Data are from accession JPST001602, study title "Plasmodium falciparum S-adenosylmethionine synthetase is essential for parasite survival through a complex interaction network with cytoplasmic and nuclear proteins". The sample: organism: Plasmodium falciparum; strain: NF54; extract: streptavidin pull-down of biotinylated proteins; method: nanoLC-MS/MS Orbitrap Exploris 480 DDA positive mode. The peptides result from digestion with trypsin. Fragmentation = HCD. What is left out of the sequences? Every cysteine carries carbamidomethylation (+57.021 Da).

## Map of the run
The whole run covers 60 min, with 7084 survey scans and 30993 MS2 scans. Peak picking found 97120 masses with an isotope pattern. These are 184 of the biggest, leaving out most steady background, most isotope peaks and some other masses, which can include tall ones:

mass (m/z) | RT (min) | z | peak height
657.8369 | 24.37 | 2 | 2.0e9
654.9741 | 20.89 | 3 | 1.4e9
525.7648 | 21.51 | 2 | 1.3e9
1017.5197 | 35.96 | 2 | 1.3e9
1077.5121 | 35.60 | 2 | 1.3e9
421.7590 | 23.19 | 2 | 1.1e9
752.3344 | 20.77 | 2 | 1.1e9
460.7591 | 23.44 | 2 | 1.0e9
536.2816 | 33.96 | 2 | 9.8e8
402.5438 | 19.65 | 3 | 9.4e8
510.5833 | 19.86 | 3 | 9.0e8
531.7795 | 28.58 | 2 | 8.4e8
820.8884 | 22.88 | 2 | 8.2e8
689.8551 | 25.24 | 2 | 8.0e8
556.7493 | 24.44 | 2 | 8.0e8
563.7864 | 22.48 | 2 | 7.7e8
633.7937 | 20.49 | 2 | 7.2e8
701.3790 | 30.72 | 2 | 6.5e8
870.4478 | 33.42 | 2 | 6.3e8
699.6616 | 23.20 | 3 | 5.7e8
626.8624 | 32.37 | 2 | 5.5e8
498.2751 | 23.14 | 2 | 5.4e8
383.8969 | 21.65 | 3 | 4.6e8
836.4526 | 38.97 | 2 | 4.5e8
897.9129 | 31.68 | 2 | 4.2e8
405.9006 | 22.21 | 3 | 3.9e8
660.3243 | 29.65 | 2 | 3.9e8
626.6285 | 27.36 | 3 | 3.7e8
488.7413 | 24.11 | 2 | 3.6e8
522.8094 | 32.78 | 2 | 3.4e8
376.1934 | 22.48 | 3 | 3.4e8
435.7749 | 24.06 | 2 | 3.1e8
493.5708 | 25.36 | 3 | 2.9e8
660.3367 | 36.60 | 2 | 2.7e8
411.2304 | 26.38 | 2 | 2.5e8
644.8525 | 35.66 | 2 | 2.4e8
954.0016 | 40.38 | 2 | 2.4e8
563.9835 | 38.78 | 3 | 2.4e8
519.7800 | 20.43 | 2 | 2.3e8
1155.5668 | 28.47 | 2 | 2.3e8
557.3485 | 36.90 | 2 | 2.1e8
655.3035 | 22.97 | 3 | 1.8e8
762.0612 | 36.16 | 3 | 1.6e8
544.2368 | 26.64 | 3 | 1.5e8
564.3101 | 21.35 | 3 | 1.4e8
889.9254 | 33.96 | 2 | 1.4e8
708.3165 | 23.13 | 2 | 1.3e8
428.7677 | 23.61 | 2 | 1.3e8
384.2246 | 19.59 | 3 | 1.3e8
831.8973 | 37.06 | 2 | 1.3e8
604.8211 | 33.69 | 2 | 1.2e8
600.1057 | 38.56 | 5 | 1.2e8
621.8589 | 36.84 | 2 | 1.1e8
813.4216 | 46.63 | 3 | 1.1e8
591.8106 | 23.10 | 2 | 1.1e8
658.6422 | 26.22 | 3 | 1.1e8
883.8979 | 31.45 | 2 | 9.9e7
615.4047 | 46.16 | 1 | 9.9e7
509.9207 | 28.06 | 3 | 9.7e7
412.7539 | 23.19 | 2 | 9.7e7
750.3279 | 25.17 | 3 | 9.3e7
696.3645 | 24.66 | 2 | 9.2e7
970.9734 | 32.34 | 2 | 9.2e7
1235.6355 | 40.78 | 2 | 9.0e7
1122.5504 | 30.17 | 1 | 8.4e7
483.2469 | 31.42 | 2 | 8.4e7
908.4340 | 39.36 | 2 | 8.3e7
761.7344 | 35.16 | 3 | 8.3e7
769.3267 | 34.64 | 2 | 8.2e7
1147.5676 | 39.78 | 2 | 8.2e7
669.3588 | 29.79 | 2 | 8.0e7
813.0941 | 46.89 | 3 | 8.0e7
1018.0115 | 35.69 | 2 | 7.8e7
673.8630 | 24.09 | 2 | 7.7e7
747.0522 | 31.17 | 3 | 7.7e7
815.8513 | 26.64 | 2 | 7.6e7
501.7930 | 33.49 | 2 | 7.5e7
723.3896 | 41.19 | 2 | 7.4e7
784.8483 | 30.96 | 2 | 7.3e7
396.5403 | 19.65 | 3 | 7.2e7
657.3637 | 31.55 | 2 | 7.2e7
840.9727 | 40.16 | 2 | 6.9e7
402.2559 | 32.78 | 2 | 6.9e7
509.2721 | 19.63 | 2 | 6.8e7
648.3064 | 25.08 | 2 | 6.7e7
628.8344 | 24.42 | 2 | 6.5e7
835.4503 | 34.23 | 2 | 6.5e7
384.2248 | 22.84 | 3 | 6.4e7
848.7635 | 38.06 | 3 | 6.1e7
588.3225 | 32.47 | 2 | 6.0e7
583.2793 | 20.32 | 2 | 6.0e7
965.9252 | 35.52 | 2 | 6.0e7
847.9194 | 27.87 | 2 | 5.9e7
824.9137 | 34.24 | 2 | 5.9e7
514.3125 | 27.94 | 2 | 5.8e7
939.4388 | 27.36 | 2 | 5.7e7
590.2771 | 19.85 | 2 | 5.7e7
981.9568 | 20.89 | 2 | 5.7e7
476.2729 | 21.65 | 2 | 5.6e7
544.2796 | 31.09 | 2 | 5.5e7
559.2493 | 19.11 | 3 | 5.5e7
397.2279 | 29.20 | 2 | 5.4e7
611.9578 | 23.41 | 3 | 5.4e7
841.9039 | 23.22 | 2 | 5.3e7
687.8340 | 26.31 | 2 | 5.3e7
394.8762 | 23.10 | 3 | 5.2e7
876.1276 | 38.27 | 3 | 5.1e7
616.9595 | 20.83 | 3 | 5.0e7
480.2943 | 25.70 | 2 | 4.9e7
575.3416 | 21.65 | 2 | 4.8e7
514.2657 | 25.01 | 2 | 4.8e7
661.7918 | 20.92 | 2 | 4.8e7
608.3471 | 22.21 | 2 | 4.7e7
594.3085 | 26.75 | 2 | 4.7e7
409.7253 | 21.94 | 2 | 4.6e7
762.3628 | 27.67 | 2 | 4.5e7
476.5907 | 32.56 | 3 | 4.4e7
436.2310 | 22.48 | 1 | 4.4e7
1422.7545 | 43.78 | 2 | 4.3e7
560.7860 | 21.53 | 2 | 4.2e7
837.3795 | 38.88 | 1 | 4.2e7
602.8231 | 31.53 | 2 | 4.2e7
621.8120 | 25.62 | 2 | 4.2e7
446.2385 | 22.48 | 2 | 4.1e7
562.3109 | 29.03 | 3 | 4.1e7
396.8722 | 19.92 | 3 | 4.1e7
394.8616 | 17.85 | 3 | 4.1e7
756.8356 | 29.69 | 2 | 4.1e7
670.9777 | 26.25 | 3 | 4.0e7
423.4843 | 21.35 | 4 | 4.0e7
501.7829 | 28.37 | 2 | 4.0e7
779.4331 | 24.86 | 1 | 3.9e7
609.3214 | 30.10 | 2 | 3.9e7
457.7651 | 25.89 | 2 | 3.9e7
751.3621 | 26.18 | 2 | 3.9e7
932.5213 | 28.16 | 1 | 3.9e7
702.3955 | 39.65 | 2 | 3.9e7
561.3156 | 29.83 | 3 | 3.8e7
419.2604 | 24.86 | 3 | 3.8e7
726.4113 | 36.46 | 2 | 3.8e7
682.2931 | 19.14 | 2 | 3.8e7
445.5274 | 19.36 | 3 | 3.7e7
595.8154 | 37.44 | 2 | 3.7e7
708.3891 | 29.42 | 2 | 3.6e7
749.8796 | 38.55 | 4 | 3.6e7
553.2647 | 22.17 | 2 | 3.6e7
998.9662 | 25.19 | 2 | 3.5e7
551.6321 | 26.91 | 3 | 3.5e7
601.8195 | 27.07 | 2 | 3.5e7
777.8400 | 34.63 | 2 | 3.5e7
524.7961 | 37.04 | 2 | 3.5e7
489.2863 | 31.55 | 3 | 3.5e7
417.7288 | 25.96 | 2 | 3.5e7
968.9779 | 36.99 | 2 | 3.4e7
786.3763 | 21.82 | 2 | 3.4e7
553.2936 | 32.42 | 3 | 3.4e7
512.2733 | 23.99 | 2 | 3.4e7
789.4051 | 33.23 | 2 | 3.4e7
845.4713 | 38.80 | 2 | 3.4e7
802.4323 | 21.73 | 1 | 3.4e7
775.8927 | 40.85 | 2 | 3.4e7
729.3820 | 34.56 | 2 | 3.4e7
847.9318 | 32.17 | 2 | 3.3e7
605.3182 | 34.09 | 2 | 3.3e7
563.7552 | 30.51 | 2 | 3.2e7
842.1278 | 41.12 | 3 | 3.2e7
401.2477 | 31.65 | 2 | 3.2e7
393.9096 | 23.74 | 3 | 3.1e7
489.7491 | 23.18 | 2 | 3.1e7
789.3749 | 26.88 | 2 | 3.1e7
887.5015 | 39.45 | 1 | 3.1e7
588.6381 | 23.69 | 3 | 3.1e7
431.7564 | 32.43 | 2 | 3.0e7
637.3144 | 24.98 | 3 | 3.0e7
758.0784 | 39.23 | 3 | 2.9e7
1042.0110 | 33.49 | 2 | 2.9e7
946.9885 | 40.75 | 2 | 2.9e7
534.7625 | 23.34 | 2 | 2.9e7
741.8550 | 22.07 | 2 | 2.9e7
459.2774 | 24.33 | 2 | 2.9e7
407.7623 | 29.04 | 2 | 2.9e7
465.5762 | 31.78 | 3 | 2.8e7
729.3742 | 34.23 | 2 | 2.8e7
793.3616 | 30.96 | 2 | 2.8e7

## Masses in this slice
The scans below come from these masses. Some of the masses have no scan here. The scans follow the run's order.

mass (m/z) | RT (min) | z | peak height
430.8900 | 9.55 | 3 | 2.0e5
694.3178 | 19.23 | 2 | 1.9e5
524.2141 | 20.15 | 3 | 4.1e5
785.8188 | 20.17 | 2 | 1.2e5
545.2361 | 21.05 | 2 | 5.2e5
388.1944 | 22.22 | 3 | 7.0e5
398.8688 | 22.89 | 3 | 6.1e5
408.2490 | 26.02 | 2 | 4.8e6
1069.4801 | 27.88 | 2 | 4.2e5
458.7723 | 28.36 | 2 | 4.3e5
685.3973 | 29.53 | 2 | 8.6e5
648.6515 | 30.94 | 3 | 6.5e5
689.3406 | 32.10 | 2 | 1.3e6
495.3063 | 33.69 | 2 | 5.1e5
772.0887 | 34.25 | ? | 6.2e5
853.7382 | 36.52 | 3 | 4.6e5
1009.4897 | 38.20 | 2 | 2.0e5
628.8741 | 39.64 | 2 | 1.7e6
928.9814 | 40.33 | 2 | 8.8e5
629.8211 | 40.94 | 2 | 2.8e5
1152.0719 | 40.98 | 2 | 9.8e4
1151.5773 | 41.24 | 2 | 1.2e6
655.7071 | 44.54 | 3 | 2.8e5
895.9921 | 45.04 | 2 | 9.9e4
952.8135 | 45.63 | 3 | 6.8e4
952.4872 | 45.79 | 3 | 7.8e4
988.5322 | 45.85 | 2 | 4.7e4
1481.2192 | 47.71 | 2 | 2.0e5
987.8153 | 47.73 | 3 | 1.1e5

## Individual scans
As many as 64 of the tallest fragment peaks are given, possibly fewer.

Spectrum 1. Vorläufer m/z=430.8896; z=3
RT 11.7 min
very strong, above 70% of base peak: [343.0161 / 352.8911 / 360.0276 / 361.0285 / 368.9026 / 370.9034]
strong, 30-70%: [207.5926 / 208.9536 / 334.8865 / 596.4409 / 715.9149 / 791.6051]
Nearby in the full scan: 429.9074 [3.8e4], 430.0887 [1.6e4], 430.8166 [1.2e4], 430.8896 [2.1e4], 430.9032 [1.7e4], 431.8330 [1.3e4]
Fragment annotation: no assignments
Candidates: no reliable match

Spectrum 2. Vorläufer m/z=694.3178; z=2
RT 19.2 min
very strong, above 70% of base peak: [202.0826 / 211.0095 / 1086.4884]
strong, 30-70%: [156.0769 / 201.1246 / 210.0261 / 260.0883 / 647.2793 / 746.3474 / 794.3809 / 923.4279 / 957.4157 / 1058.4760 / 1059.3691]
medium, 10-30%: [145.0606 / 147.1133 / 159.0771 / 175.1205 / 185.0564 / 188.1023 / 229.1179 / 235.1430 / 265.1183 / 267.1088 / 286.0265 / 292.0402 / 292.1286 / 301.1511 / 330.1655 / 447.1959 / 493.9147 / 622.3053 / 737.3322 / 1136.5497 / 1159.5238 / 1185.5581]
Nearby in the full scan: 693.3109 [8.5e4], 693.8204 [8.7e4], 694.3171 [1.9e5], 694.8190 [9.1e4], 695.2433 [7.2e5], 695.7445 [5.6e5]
Fragment annotation: 147.1133 (y(1)) | 622.3053 (y(6)) | 737.3322 (y(7)) | 957.4157 (y(9)) | 1058.4760 (y(10)) | 1159.5238 (y(11)) | 229.1179 (b(2)) | 330.1655 (b(3)) | 201.1246 (a(2))
Candidates:
#1 DLTTGYDSTTADK: secure

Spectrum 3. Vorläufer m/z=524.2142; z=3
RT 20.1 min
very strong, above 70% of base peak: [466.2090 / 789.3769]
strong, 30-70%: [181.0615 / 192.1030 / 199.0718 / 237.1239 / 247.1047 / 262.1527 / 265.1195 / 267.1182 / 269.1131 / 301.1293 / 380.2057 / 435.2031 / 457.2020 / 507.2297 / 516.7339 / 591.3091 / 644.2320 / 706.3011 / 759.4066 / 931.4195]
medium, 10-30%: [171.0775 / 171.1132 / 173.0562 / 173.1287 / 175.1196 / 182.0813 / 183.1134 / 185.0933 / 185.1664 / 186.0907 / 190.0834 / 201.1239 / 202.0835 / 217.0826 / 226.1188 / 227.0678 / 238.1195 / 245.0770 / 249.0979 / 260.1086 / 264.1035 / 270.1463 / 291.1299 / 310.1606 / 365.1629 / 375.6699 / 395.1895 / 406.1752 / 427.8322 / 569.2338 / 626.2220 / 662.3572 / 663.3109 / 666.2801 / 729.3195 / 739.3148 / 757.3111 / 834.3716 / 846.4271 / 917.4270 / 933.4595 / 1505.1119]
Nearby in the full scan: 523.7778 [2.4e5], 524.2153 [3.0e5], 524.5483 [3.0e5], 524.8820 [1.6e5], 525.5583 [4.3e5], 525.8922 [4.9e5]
Fragment annotation: 182.0813 (y(1)) | 269.1131 (y(2)) | 406.1752 (y(3)) | 569.2338 (y(4)) | 706.3011 (y(5)) | 834.3716 (y(6)) | 931.4195 (y(7)) | 466.2090 (y(7)^2) | 516.7339 (y(8)^2) | 245.0770 (b(2)) | 457.2020 (y(7)-H2O^2) | 227.0678 (b(2)-H2O) | 217.0826 (a(2))
Candidates:
#1 EDMYTPQHYHSY: secure

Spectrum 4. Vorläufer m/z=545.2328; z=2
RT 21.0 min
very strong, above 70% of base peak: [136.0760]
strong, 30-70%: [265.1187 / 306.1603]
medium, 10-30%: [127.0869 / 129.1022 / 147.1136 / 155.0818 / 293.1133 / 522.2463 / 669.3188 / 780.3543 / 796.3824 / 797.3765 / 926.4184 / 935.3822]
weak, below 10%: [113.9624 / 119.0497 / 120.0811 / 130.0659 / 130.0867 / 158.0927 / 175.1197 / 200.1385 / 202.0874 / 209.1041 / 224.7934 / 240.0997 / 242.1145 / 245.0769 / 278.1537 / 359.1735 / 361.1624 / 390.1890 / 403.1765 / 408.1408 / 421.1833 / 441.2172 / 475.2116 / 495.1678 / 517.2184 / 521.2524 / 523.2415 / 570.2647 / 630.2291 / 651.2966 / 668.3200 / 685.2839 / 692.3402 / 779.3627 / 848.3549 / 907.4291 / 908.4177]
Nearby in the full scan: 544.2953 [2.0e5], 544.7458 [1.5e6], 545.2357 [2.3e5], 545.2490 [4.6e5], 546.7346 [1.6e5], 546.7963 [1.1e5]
Fragment annotation: 147.1136 (y(1)) | 278.1537 (y(2)) | 441.2172 (y(3)) | 570.2647 (y(4)) | 685.2839 (y(5)) | 848.3549 (y(6)) | 935.3822 (y(7)) | 155.0818 (b(2)) | 242.1145 (b(3)) | 129.1022 (y(1)-H2O) | 130.0867 (y(1)-NH3) | 127.0869 (a(2)) | 408.1408 (internal YDE) | 136.0760 (immonium Y)
Candidates:
#1 GPSYDEYMK: secure

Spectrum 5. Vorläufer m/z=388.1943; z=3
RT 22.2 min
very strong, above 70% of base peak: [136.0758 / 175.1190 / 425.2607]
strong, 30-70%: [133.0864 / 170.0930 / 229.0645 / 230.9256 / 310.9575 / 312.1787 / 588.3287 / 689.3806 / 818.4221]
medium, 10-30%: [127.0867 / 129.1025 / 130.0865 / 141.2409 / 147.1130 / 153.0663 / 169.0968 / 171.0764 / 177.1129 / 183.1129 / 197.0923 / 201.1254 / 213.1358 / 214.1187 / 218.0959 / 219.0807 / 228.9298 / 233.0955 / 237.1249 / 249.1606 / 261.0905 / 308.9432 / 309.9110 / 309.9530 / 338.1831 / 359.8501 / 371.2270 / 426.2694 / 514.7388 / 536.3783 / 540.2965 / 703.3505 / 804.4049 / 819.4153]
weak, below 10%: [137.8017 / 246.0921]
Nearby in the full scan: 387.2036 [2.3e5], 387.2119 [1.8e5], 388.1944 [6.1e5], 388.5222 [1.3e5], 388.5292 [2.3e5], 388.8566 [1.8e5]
Fragment annotation: 175.1190 (y(1)) | 312.1787 (y(2)) | 425.2607 (y(3)) | 213.1358 (y(3)^2) | 588.3287 (y(4)) | 689.3806 (y(5)) | 818.4221 (y(6)) | 214.1187 (b(2)) | 197.0923 (b(2)-NH3) | 218.0959 (internal NM-CO) | 233.0955 (internal ME-CO) | 246.0921 (internal NM) | 261.0905 (internal ME) | 136.0758 (immonium Y)
Candidates:
#1 VNMETYIHR: secure

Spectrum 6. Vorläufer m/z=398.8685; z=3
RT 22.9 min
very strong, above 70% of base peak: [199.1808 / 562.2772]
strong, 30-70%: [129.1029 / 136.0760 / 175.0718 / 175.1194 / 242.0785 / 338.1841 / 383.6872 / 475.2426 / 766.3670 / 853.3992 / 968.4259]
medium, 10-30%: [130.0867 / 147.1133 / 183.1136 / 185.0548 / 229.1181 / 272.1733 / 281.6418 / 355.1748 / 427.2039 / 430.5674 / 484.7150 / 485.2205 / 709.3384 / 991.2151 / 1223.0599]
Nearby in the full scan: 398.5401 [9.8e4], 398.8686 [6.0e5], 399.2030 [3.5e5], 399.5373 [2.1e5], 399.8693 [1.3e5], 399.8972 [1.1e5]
Fragment annotation: 175.1194 (y(1)) | 338.1841 (y(2)) | 475.2426 (y(3)) | 562.2772 (y(4)) | 281.6418 (y(4)^2) | 709.3384 (y(5)) | 355.1748 (y(5)^2) | 766.3670 (y(6)) | 383.6872 (y(6)^2) | 853.3992 (y(7)) | 427.2039 (y(7)^2) | 968.4259 (y(8)) | 484.7150 (y(8)^2) | 199.1808 (a(2)) | 229.1181 (internal LD) | 136.0760 (immonium Y)
Candidates:
#1 LLDSGFSHYR: secure

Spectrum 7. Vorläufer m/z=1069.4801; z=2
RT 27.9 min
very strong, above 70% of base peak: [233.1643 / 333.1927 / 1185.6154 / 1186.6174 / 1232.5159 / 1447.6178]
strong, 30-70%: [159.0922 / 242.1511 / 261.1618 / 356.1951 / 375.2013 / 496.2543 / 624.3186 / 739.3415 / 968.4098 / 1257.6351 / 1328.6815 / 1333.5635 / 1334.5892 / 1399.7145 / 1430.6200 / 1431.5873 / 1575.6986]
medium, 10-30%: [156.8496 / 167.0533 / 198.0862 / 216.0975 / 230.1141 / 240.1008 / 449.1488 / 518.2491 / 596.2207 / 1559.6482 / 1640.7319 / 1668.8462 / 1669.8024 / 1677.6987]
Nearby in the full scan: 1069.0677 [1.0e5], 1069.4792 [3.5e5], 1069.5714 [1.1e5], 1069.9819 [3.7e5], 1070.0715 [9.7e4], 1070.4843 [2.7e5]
Fragment annotation: 333.1927 (y(2)) | 496.2543 (y(3)) | 624.3186 (y(4)) | 739.3415 (y(5)) | 968.4098 (y(7)) | 1232.5159 (y(9)) | 1333.5635 (y(10)) | 1447.6178 (y(11)) | 1575.6986 (y(12)) | 261.1618 (b(2)) | 233.1643 (a(2)) | 198.0862 (internal NT-H2O) | 216.0975 (internal NT) | 230.1141 (internal TQ) | 159.0922 (immonium W)
Candidates:
#1 LFSNTQNTYTNDDQYWK: secure

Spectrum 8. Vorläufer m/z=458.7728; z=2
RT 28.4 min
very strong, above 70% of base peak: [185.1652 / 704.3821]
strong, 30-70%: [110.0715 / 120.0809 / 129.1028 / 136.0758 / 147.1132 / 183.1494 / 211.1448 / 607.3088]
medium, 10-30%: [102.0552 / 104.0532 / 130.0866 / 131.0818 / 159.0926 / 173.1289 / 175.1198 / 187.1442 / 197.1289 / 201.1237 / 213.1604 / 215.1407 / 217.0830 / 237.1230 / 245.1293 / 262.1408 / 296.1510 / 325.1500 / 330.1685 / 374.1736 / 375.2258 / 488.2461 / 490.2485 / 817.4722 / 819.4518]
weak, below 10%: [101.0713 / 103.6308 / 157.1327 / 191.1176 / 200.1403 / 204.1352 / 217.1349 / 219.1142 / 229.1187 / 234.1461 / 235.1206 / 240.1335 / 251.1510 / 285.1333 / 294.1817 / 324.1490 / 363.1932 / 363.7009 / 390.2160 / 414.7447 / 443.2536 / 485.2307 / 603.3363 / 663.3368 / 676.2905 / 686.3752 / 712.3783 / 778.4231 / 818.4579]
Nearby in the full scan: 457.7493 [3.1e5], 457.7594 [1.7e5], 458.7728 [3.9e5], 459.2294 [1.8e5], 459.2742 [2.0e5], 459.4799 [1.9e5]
Fragment annotation: 147.1132 (y(1)) | 262.1408 (y(2)) | 375.2258 (y(3)) | 490.2485 (y(4)) | 603.3363 (y(5)) | 704.3821 (y(6)) | 817.4722 (y(7)) | 213.1604 (b(2)) | 129.1028 (y(1)-H2O) | 130.0866 (y(1)-NH3) | 686.3752 (y(6)-H2O) | 185.1652 (a(2)) | 330.1685 (internal TLD) | 443.2536 (internal ITLD)
Candidates:
#1 VITLDLDK: secure

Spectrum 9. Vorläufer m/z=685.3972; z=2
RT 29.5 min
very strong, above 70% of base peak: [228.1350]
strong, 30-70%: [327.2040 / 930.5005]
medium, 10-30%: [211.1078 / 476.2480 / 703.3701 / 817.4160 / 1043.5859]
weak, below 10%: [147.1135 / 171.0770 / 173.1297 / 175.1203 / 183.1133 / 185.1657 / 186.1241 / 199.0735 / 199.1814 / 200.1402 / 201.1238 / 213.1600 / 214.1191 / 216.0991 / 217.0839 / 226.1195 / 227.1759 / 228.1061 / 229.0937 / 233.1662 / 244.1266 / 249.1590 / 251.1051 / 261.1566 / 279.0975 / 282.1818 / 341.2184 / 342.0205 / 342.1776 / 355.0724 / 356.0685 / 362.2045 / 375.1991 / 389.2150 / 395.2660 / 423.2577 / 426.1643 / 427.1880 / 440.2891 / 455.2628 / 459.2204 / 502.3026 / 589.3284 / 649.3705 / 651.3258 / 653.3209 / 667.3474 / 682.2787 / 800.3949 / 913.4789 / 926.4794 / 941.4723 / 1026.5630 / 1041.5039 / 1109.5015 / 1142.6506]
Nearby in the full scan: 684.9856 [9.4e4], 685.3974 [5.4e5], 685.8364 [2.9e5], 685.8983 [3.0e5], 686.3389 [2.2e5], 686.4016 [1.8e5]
Fragment annotation: 147.1135 (y(1)) | 261.1566 (y(2)) | 362.2045 (y(3)) | 476.2480 (y(4)) | 589.3284 (y(5)) | 703.3701 (y(6)) | 817.4160 (y(7)) | 930.5005 (y(8)) | 1043.5859 (y(9)) | 1142.6506 (y(10)) | 228.1350 (b(2)) | 327.2040 (b(3)) | 440.2891 (b(4)) | 244.1266 (y(2)-NH3) | 459.2204 (y(4)-NH3) | 800.3949 (y(7)-NH3) | 913.4789 (y(8)-NH3) | 1026.5630 (y(9)-NH3) | 211.1078 (b(2)-NH3) | 423.2577 (b(4)-NH3) | 200.1402 (a(2)) | 185.1657 (internal VL-CO) | 186.1241 (internal NV-CO) | 199.1814 (internal LL-CO) | 213.1600 (internal VL) | 214.1191 (internal NV) | 216.0991 (internal NT) | 227.1759 (internal LL) | 229.0937 (internal NN) | 341.2184 (internal LLN) | 342.1776 (internal LNN) | 455.2628 (internal LLNN)
Candidates:
#1 LNVLLNNINTNK: secure

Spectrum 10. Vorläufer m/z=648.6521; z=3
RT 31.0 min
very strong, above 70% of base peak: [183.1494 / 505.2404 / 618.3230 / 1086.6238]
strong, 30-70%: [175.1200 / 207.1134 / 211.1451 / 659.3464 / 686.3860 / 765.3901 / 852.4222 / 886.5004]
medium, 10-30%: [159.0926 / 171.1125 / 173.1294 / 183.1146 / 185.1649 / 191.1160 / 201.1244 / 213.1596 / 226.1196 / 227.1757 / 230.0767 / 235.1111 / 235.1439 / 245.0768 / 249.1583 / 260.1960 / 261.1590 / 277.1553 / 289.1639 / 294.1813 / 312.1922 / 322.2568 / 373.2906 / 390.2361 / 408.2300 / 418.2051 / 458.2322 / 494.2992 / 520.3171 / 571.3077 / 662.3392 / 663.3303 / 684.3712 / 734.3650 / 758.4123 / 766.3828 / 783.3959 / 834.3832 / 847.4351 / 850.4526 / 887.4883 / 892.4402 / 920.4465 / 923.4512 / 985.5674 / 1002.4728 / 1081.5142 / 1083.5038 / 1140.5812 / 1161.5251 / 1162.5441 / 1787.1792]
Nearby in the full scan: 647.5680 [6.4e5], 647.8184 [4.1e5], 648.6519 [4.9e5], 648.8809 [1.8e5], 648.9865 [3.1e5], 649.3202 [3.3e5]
Fragment annotation: 175.1200 (y(1)) | 289.1639 (y(2)) | 418.2051 (y(3)) | 505.2404 (y(4)) | 618.3230 (y(5)) | 765.3901 (y(6)) | 852.4222 (y(7)) | 923.4512 (y(8)) | 1081.5142 (y(10)) | 458.2322 (b(4)) | 571.3077 (b(5)) | 734.3650 (b(6)) | 920.4465 (b(8)) | 226.1196 (b(2)-H2O) | 277.1553 (b(5)-H2O^2) | 1161.5251 (b(11)-H2O) | 1162.5441 (b(11)-NH3) | 892.4402 (a(8))
Candidates:
#1 DKVDLYEGTASFLSENR: secure

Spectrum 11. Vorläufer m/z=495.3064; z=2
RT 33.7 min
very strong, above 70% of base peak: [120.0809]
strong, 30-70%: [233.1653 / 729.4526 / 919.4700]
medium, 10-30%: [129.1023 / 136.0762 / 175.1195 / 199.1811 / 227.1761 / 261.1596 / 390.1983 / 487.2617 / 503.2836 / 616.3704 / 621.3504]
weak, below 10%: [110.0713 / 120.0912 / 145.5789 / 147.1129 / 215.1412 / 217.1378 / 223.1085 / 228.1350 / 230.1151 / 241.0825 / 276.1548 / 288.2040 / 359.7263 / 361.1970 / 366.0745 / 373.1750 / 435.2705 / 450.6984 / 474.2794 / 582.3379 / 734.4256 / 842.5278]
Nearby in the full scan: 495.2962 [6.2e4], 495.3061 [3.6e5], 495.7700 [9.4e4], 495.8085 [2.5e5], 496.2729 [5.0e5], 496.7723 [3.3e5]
Fragment annotation: 147.1129 (y(1)) | 276.1548 (y(2)) | 390.1983 (y(3)) | 503.2836 (y(4)) | 616.3704 (y(5)) | 729.4526 (y(6)) | 842.5278 (y(7)) | 261.1596 (b(2)) | 129.1023 (y(1)-H2O) | 373.1750 (y(3)-NH3) | 233.1653 (a(2)) | 199.1811 (internal LI-CO) | 227.1761 (internal LI) | 228.1350 (internal IN) | 120.0809 (immonium F)
Candidates:
#1 FLIIINEK: secure

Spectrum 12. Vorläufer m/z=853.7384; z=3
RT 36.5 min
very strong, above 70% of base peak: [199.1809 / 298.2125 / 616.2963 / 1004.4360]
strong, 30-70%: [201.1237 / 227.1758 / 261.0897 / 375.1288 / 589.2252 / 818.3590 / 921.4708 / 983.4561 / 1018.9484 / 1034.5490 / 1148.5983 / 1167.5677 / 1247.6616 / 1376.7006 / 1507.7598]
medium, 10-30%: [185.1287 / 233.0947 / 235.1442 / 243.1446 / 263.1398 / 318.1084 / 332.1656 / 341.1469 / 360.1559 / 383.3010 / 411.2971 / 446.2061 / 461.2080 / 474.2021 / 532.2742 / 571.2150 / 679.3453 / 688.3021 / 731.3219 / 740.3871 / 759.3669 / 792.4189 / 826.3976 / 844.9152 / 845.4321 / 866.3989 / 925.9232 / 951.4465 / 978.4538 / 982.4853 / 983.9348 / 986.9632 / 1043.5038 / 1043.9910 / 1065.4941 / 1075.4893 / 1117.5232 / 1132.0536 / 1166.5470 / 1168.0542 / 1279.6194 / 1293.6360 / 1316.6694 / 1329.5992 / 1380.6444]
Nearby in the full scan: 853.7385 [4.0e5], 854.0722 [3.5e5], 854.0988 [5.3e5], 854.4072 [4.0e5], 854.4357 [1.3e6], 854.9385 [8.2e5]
Fragment annotation: 616.2963 (y(5)) | 731.3219 (y(6)) | 818.3590 (y(7)) | 1004.4360 (y(8)) | 1117.5232 (y(9)) | 243.1446 (b(2)) | 826.3976 (b(7)) | 982.4853 (b(9)) | 1329.5992 (b(12)) | 679.3453 (b(6)-H2O) | 866.3989 (b(8)-NH3) | 332.1656 (internal VMT) | 341.1469 (internal PNE) | 461.2080 (internal MTDL)
Candidates:
#1 NKEPLDEGVMTDLLWSDPNEEK: probable

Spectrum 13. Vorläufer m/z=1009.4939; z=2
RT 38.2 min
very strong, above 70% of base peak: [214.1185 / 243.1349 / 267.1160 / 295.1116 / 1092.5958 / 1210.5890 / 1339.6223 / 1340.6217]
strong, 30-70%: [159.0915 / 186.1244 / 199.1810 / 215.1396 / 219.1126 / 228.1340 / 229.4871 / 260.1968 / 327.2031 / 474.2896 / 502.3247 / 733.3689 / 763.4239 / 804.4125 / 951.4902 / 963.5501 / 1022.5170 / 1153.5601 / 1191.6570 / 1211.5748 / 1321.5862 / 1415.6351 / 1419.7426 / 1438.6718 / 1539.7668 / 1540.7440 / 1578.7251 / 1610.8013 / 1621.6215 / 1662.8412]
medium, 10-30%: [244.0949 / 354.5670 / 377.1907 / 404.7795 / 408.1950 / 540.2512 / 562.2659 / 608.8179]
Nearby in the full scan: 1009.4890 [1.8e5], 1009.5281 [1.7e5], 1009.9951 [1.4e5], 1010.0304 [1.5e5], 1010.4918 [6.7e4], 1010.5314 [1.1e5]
Fragment annotation: 951.4902 (y(8)) | 1415.6351 (y(12)) | 214.1185 (b(2)) | 327.2031 (b(3)) | 1211.5748 (y(10)-H2O) | 1340.6217 (y(11)-H2O) | 186.1244 (a(2))
Candidates:
#1 NVLLYGEYDALFNETEK: favoured
Probably mixed in: ELLNENNVESLNFEIIK (2+, m/z 1009.52): 243.1349 (b(2)) | 260.1968 (y(2)) | 502.3247 (y(4)) | 963.5501 (y(8)) | 1092.5958 (y(9)) | 1191.6570 (y(10)) | 1419.7426 (y(12)) | 1662.8412 (y(14))

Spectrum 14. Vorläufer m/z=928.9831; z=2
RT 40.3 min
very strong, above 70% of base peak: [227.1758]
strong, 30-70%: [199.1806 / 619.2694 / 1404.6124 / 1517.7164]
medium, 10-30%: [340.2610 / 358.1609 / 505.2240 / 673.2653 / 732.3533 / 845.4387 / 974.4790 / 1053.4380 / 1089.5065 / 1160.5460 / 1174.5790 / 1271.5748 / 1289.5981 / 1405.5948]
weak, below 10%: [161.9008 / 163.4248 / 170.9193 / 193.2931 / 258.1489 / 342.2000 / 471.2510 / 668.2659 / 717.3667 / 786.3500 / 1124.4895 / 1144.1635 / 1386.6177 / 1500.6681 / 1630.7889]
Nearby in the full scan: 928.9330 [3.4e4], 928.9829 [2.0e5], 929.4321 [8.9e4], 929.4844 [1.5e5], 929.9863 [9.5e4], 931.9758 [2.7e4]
Fragment annotation: 505.2240 (y(4)) | 619.2694 (y(5)) | 732.3533 (y(6)) | 845.4387 (y(7)) | 974.4790 (y(8)) | 1089.5065 (y(9)) | 1160.5460 (y(10)) | 1289.5981 (y(11)) | 1404.6124 (y(12)) | 1517.7164 (y(13)) | 1630.7889 (y(14)) | 227.1758 (b(2)) | 340.2610 (b(3)) | 258.1489 (y(2)-H2O) | 1271.5748 (y(11)-H2O) | 1386.6177 (y(12)-H2O) | 1500.6681 (y(13)-NH3) | 199.1806 (a(2)) | 342.2000 (internal ILD) | 358.1609 (internal LDE)
Candidates:
#1 LLILDEADELINNDEK: secure

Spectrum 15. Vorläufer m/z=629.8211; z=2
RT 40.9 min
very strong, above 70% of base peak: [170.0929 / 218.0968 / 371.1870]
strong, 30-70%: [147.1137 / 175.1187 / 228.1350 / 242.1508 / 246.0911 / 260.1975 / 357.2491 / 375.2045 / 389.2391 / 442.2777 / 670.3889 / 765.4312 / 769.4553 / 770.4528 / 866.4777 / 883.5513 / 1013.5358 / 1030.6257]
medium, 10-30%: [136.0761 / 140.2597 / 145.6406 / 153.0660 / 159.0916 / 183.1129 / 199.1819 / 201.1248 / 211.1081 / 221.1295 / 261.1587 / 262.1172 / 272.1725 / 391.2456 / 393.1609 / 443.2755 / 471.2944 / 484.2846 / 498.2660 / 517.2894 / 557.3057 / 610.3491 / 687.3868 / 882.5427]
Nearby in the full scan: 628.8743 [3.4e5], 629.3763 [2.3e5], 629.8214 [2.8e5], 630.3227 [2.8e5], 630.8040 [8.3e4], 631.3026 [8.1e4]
Fragment annotation: 147.1137 (y(1)) | 260.1975 (y(2)) | 357.2491 (y(3)) | 471.2944 (y(4)) | 765.4312 (y(6)) | 866.4777 (y(7)) | 246.0911 (b(2)) | 393.1609 (b(3)) | 498.2660 (y(8)-H2O^2) | 218.0968 (a(2))
Candidates:
#1 NMFTFFNPIK: secure

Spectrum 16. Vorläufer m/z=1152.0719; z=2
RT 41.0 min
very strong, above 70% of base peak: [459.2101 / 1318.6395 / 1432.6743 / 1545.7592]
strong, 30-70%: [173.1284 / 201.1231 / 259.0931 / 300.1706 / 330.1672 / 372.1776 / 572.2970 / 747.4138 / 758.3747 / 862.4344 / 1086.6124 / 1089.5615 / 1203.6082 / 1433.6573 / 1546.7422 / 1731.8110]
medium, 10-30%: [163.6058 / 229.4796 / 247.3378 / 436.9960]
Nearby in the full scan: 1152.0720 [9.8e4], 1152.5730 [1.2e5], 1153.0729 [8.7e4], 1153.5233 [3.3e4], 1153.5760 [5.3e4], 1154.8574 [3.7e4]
Fragment annotation: 747.4138 (y(6)) | 862.4344 (y(7)) | 1089.5615 (y(9)) | 1203.6082 (y(10)) | 1318.6395 (y(11)) | 1432.6743 (y(12)) | 1545.7592 (y(13)) | 201.1231 (b(2)) | 330.1672 (b(3)) | 459.2101 (b(4)) | 572.2970 (b(5)) | 758.3747 (b(6)) | 173.1284 (a(2)) | 259.0931 (internal EE) | 300.1706 (internal LW) | 372.1776 (internal LEE)
Candidates:
#1 SLEELWLNN[+0.9840]NNIDNLEMIK: probable
#2 SLEELWLNNN[+0.9840]NIDNLEMIK: outside chance

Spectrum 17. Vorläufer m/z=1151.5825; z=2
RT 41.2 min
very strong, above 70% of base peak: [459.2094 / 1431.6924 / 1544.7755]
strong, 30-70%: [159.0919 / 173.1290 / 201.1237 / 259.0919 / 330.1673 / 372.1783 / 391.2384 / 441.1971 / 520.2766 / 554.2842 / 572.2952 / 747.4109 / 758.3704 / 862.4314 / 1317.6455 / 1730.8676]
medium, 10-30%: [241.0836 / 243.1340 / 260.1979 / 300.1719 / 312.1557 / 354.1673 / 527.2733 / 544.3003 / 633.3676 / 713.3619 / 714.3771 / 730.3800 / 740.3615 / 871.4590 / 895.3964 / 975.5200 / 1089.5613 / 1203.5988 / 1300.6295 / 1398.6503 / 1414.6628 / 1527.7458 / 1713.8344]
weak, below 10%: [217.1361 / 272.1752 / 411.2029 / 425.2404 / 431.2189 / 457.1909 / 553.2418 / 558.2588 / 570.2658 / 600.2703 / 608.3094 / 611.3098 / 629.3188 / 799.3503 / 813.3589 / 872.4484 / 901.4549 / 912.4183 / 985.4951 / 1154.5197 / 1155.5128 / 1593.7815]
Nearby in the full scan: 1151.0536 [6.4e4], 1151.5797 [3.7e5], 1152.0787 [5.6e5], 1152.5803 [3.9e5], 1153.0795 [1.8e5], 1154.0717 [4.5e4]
Against scan 16, the neutral mass is about 0.98 Da lighter. Recurring here: scan 16's b(3), b(4), b(5), b(6), y(6), y(7), y(9) and y(10). Shifted by that mass: scan 16's y(11) to 1317.6455, y(12) to 1431.6924, y(13) to 1544.7755.
Fragment annotation: 260.1979 (y(2)) | 391.2384 (y(3)) | 520.2766 (y(4)) | 633.3676 (y(5)) | 747.4109 (y(6)) | 862.4314 (y(7)) | 975.5200 (y(8)) | 1089.5613 (y(9)) | 1203.5988 (y(10)) | 1317.6455 (y(11)) | 1431.6924 (y(12)) | 1544.7755 (y(13)) | 1730.8676 (y(14)) | 201.1237 (b(2)) | 330.1673 (b(3)) | 459.2094 (b(4)) | 572.2952 (b(5)) | 758.3704 (b(6)) | 871.4590 (b(7)) | 985.4951 (b(8)) | 730.3800 (y(6)-NH3) | 1300.6295 (y(11)-NH3) | 1414.6628 (y(12)-NH3) | 1527.7458 (y(13)-NH3) | 1713.8344 (y(14)-NH3) | 312.1557 (b(3)-H2O) | 441.1971 (b(4)-H2O) | 554.2842 (b(5)-H2O) | 740.3615 (b(6)-H2O) | 173.1290 (a(2)) | 544.3003 (a(5)) | 241.0836 (internal EE-H2O) | 243.1340 (internal LE) | 259.0919 (internal EE) | 272.1752 (internal LW-CO) | 300.1719 (internal LW) | 354.1673 (internal LEE-H2O) | 372.1783 (internal LEE) | 558.2588 (internal EELW) | 159.0919 (immonium W)
Candidates:
#1 SLEELWLNNNNIDNLEMIK: probable

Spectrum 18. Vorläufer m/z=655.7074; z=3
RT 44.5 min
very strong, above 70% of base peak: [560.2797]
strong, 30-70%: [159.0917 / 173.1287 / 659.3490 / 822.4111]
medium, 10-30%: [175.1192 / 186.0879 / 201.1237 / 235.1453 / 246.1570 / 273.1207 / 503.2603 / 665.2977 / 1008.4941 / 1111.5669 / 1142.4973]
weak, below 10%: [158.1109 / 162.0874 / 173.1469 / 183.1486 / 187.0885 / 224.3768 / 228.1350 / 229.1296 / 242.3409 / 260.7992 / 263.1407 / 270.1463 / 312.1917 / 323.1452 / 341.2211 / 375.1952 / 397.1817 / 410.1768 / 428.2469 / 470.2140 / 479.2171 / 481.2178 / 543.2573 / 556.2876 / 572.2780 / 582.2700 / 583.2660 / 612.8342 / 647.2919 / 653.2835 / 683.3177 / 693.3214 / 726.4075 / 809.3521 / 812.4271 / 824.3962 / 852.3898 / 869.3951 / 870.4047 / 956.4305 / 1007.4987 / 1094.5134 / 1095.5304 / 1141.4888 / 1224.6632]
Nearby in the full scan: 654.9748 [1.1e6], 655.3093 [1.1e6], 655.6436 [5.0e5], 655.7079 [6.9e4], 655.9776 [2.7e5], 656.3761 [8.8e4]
Fragment annotation: 812.4271 (y(7)) | 1111.5669 (y(10)) | 556.2876 (y(10)^2) | 1224.6632 (y(11)) | 612.8342 (y(11)^2) | 726.4075 (y(13)^2) | 201.1237 (b(2)) | 270.1463 (b(3)-H2O) | 173.1287 (a(2))
Candidates:
#1 TVSILNLLGELHEAQSLK: uncertain

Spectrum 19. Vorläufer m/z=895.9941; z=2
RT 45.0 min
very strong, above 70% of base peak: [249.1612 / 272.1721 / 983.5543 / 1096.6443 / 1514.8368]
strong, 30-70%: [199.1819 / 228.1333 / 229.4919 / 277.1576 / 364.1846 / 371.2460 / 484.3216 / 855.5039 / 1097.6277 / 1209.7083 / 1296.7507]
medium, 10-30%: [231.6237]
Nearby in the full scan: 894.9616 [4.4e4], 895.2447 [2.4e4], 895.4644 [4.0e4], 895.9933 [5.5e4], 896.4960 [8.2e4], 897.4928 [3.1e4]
Fragment annotation: 272.1721 (y(2)) | 371.2460 (y(3)) | 484.3216 (y(4)) | 855.5039 (y(7)) | 983.5543 (y(8)) | 1096.6443 (y(9)) | 1209.7083 (y(10)) | 1296.7507 (y(11)) | 1514.8368 (y(13)) | 277.1576 (b(2)) | 364.1846 (b(3)) | 249.1612 (a(2))
Candidates:
#1 YISMSILQEIEIVPR: secure

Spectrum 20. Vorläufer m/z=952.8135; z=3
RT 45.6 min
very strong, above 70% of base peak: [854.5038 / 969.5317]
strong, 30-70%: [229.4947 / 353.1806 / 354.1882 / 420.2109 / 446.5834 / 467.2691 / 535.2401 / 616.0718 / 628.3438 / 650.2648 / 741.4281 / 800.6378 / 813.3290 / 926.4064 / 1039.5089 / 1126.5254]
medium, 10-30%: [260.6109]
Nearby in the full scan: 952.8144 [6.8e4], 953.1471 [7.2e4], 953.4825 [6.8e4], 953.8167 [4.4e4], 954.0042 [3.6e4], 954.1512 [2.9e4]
Fragment annotation: 420.2109 (y(4)) | 535.2401 (y(5)) | 650.2648 (y(6)) | 813.3290 (y(7)) | 926.4064 (y(8)) | 1039.5089 (y(9)) | 1126.5254 (y(10)) | 628.3438 (b(5)) | 741.4281 (b(6)) | 854.5038 (b(7)) | 969.5317 (b(8))
Candidates:
#1 RTELQLIDITEDGFVSLLYDN[+0.9840]GDTK: probable

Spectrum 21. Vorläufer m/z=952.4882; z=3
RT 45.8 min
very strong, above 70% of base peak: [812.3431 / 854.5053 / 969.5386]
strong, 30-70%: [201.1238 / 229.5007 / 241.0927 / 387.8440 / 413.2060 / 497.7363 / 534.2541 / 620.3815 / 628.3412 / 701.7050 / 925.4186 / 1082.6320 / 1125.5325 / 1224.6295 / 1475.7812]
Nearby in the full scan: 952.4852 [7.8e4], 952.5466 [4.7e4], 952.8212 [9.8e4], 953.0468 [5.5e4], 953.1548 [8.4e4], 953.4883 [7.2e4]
Relative to scan 20, the neutral mass is about 0.98 Da lighter. Recurring here: scan 20's b(5), b(7) and b(8). Shifted by that mass: that scan's y(5) to 534.2541, y(7) to 812.3431, y(8) to 925.4186, y(10) to 1125.5325.
Fragment annotation: 534.2541 (y(5)) | 812.3431 (y(7)) | 925.4186 (y(8)) | 1125.5325 (y(10)) | 1224.6295 (y(11)) | 628.3412 (b(5)) | 854.5053 (b(7)) | 969.5386 (b(8)) | 1082.6320 (b(9)) | 201.1238 (internal SL)
Candidates:
#1 RTELQLIDITEDGFVSLLYDNGDTK: probable

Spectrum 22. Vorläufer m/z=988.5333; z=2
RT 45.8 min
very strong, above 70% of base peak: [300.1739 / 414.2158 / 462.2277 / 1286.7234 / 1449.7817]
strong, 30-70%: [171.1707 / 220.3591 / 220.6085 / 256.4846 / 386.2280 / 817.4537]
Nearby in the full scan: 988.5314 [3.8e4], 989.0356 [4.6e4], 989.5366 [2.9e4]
Fragment annotation: 462.2277 (y(4)) | 817.4537 (y(7)) | 1286.7234 (y(11)) | 1449.7817 (y(12)) | 300.1739 (b(2)) | 414.2158 (b(3)) | 386.2280 (a(3))
Candidates:
#1 LWNIYINELIELSNNK: probable

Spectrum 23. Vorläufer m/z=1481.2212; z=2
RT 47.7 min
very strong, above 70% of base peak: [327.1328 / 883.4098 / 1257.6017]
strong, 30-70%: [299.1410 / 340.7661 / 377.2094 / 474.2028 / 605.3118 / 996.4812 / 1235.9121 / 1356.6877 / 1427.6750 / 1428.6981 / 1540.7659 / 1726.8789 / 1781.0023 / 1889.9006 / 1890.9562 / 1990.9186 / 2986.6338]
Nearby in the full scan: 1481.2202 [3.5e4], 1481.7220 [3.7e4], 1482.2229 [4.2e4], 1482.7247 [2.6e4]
Fragment annotation: 377.2094 (y(3)) | 605.3118 (y(5)) | 883.4098 (y(7)) | 996.4812 (y(8)) | 1257.6017 (y(10)) | 1356.6877 (y(11)) | 1540.7659 (y(13)) | 1726.8789 (y(15)) | 1889.9006 (y(16)) | 327.1328 (b(2)) | 474.2028 (b(3)) | 299.1410 (a(2))
Candidates:
#1 YYFVGNNLTYADLAVFNLYDDIETK: probable

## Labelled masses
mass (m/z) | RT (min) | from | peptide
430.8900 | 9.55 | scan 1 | unassigned
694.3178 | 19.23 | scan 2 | DLTTGYDSTTADK
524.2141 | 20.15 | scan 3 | EDMYTPQHYHSY
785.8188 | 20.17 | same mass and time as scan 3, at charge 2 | EDMYTPQHYHSY
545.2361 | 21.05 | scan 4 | GPSYDEYMK
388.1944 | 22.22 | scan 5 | VNMETYIHR
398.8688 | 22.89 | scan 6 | LLDSGFSHYR
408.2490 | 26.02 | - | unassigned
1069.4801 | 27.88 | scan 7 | LFSNTQNTYTNDDQYWK
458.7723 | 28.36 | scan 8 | VITLDLDK
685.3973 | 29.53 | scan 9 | LNVLLNNINTNK
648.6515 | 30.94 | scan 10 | DKVDLYEGTASFLSENR
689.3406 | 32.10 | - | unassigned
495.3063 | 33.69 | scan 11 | FLIIINEK
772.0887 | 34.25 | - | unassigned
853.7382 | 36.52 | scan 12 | NKEPLDEGVMTDLLWSDPNEEK
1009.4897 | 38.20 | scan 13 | NVLLYGEYDALFNETEK (uncertain)
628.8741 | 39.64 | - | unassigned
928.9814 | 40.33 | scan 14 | LLILDEADELINNDEK
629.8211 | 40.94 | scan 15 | NMFTFFNPIK
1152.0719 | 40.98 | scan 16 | SLEELWLNN[+0.9840]NNIDNLEMIK (site uncertain)
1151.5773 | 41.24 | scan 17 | SLEELWLNNNNIDNLEMIK
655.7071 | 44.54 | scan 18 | TVSILNLLGELHEAQSLK (uncertain)
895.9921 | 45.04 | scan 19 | YISMSILQEIEIVPR
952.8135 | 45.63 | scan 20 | RTELQLIDITEDGFVSLLYDN[+0.9840]GDTK
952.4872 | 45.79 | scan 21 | RTELQLIDITEDGFVSLLYDNGDTK
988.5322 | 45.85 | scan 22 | LWNIYINELIELSNNK
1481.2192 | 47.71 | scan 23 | YYFVGNNLTYADLAVFNLYDDIETK
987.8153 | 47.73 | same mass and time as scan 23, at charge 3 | YYFVGNNLTYADLAVFNLYDDIETK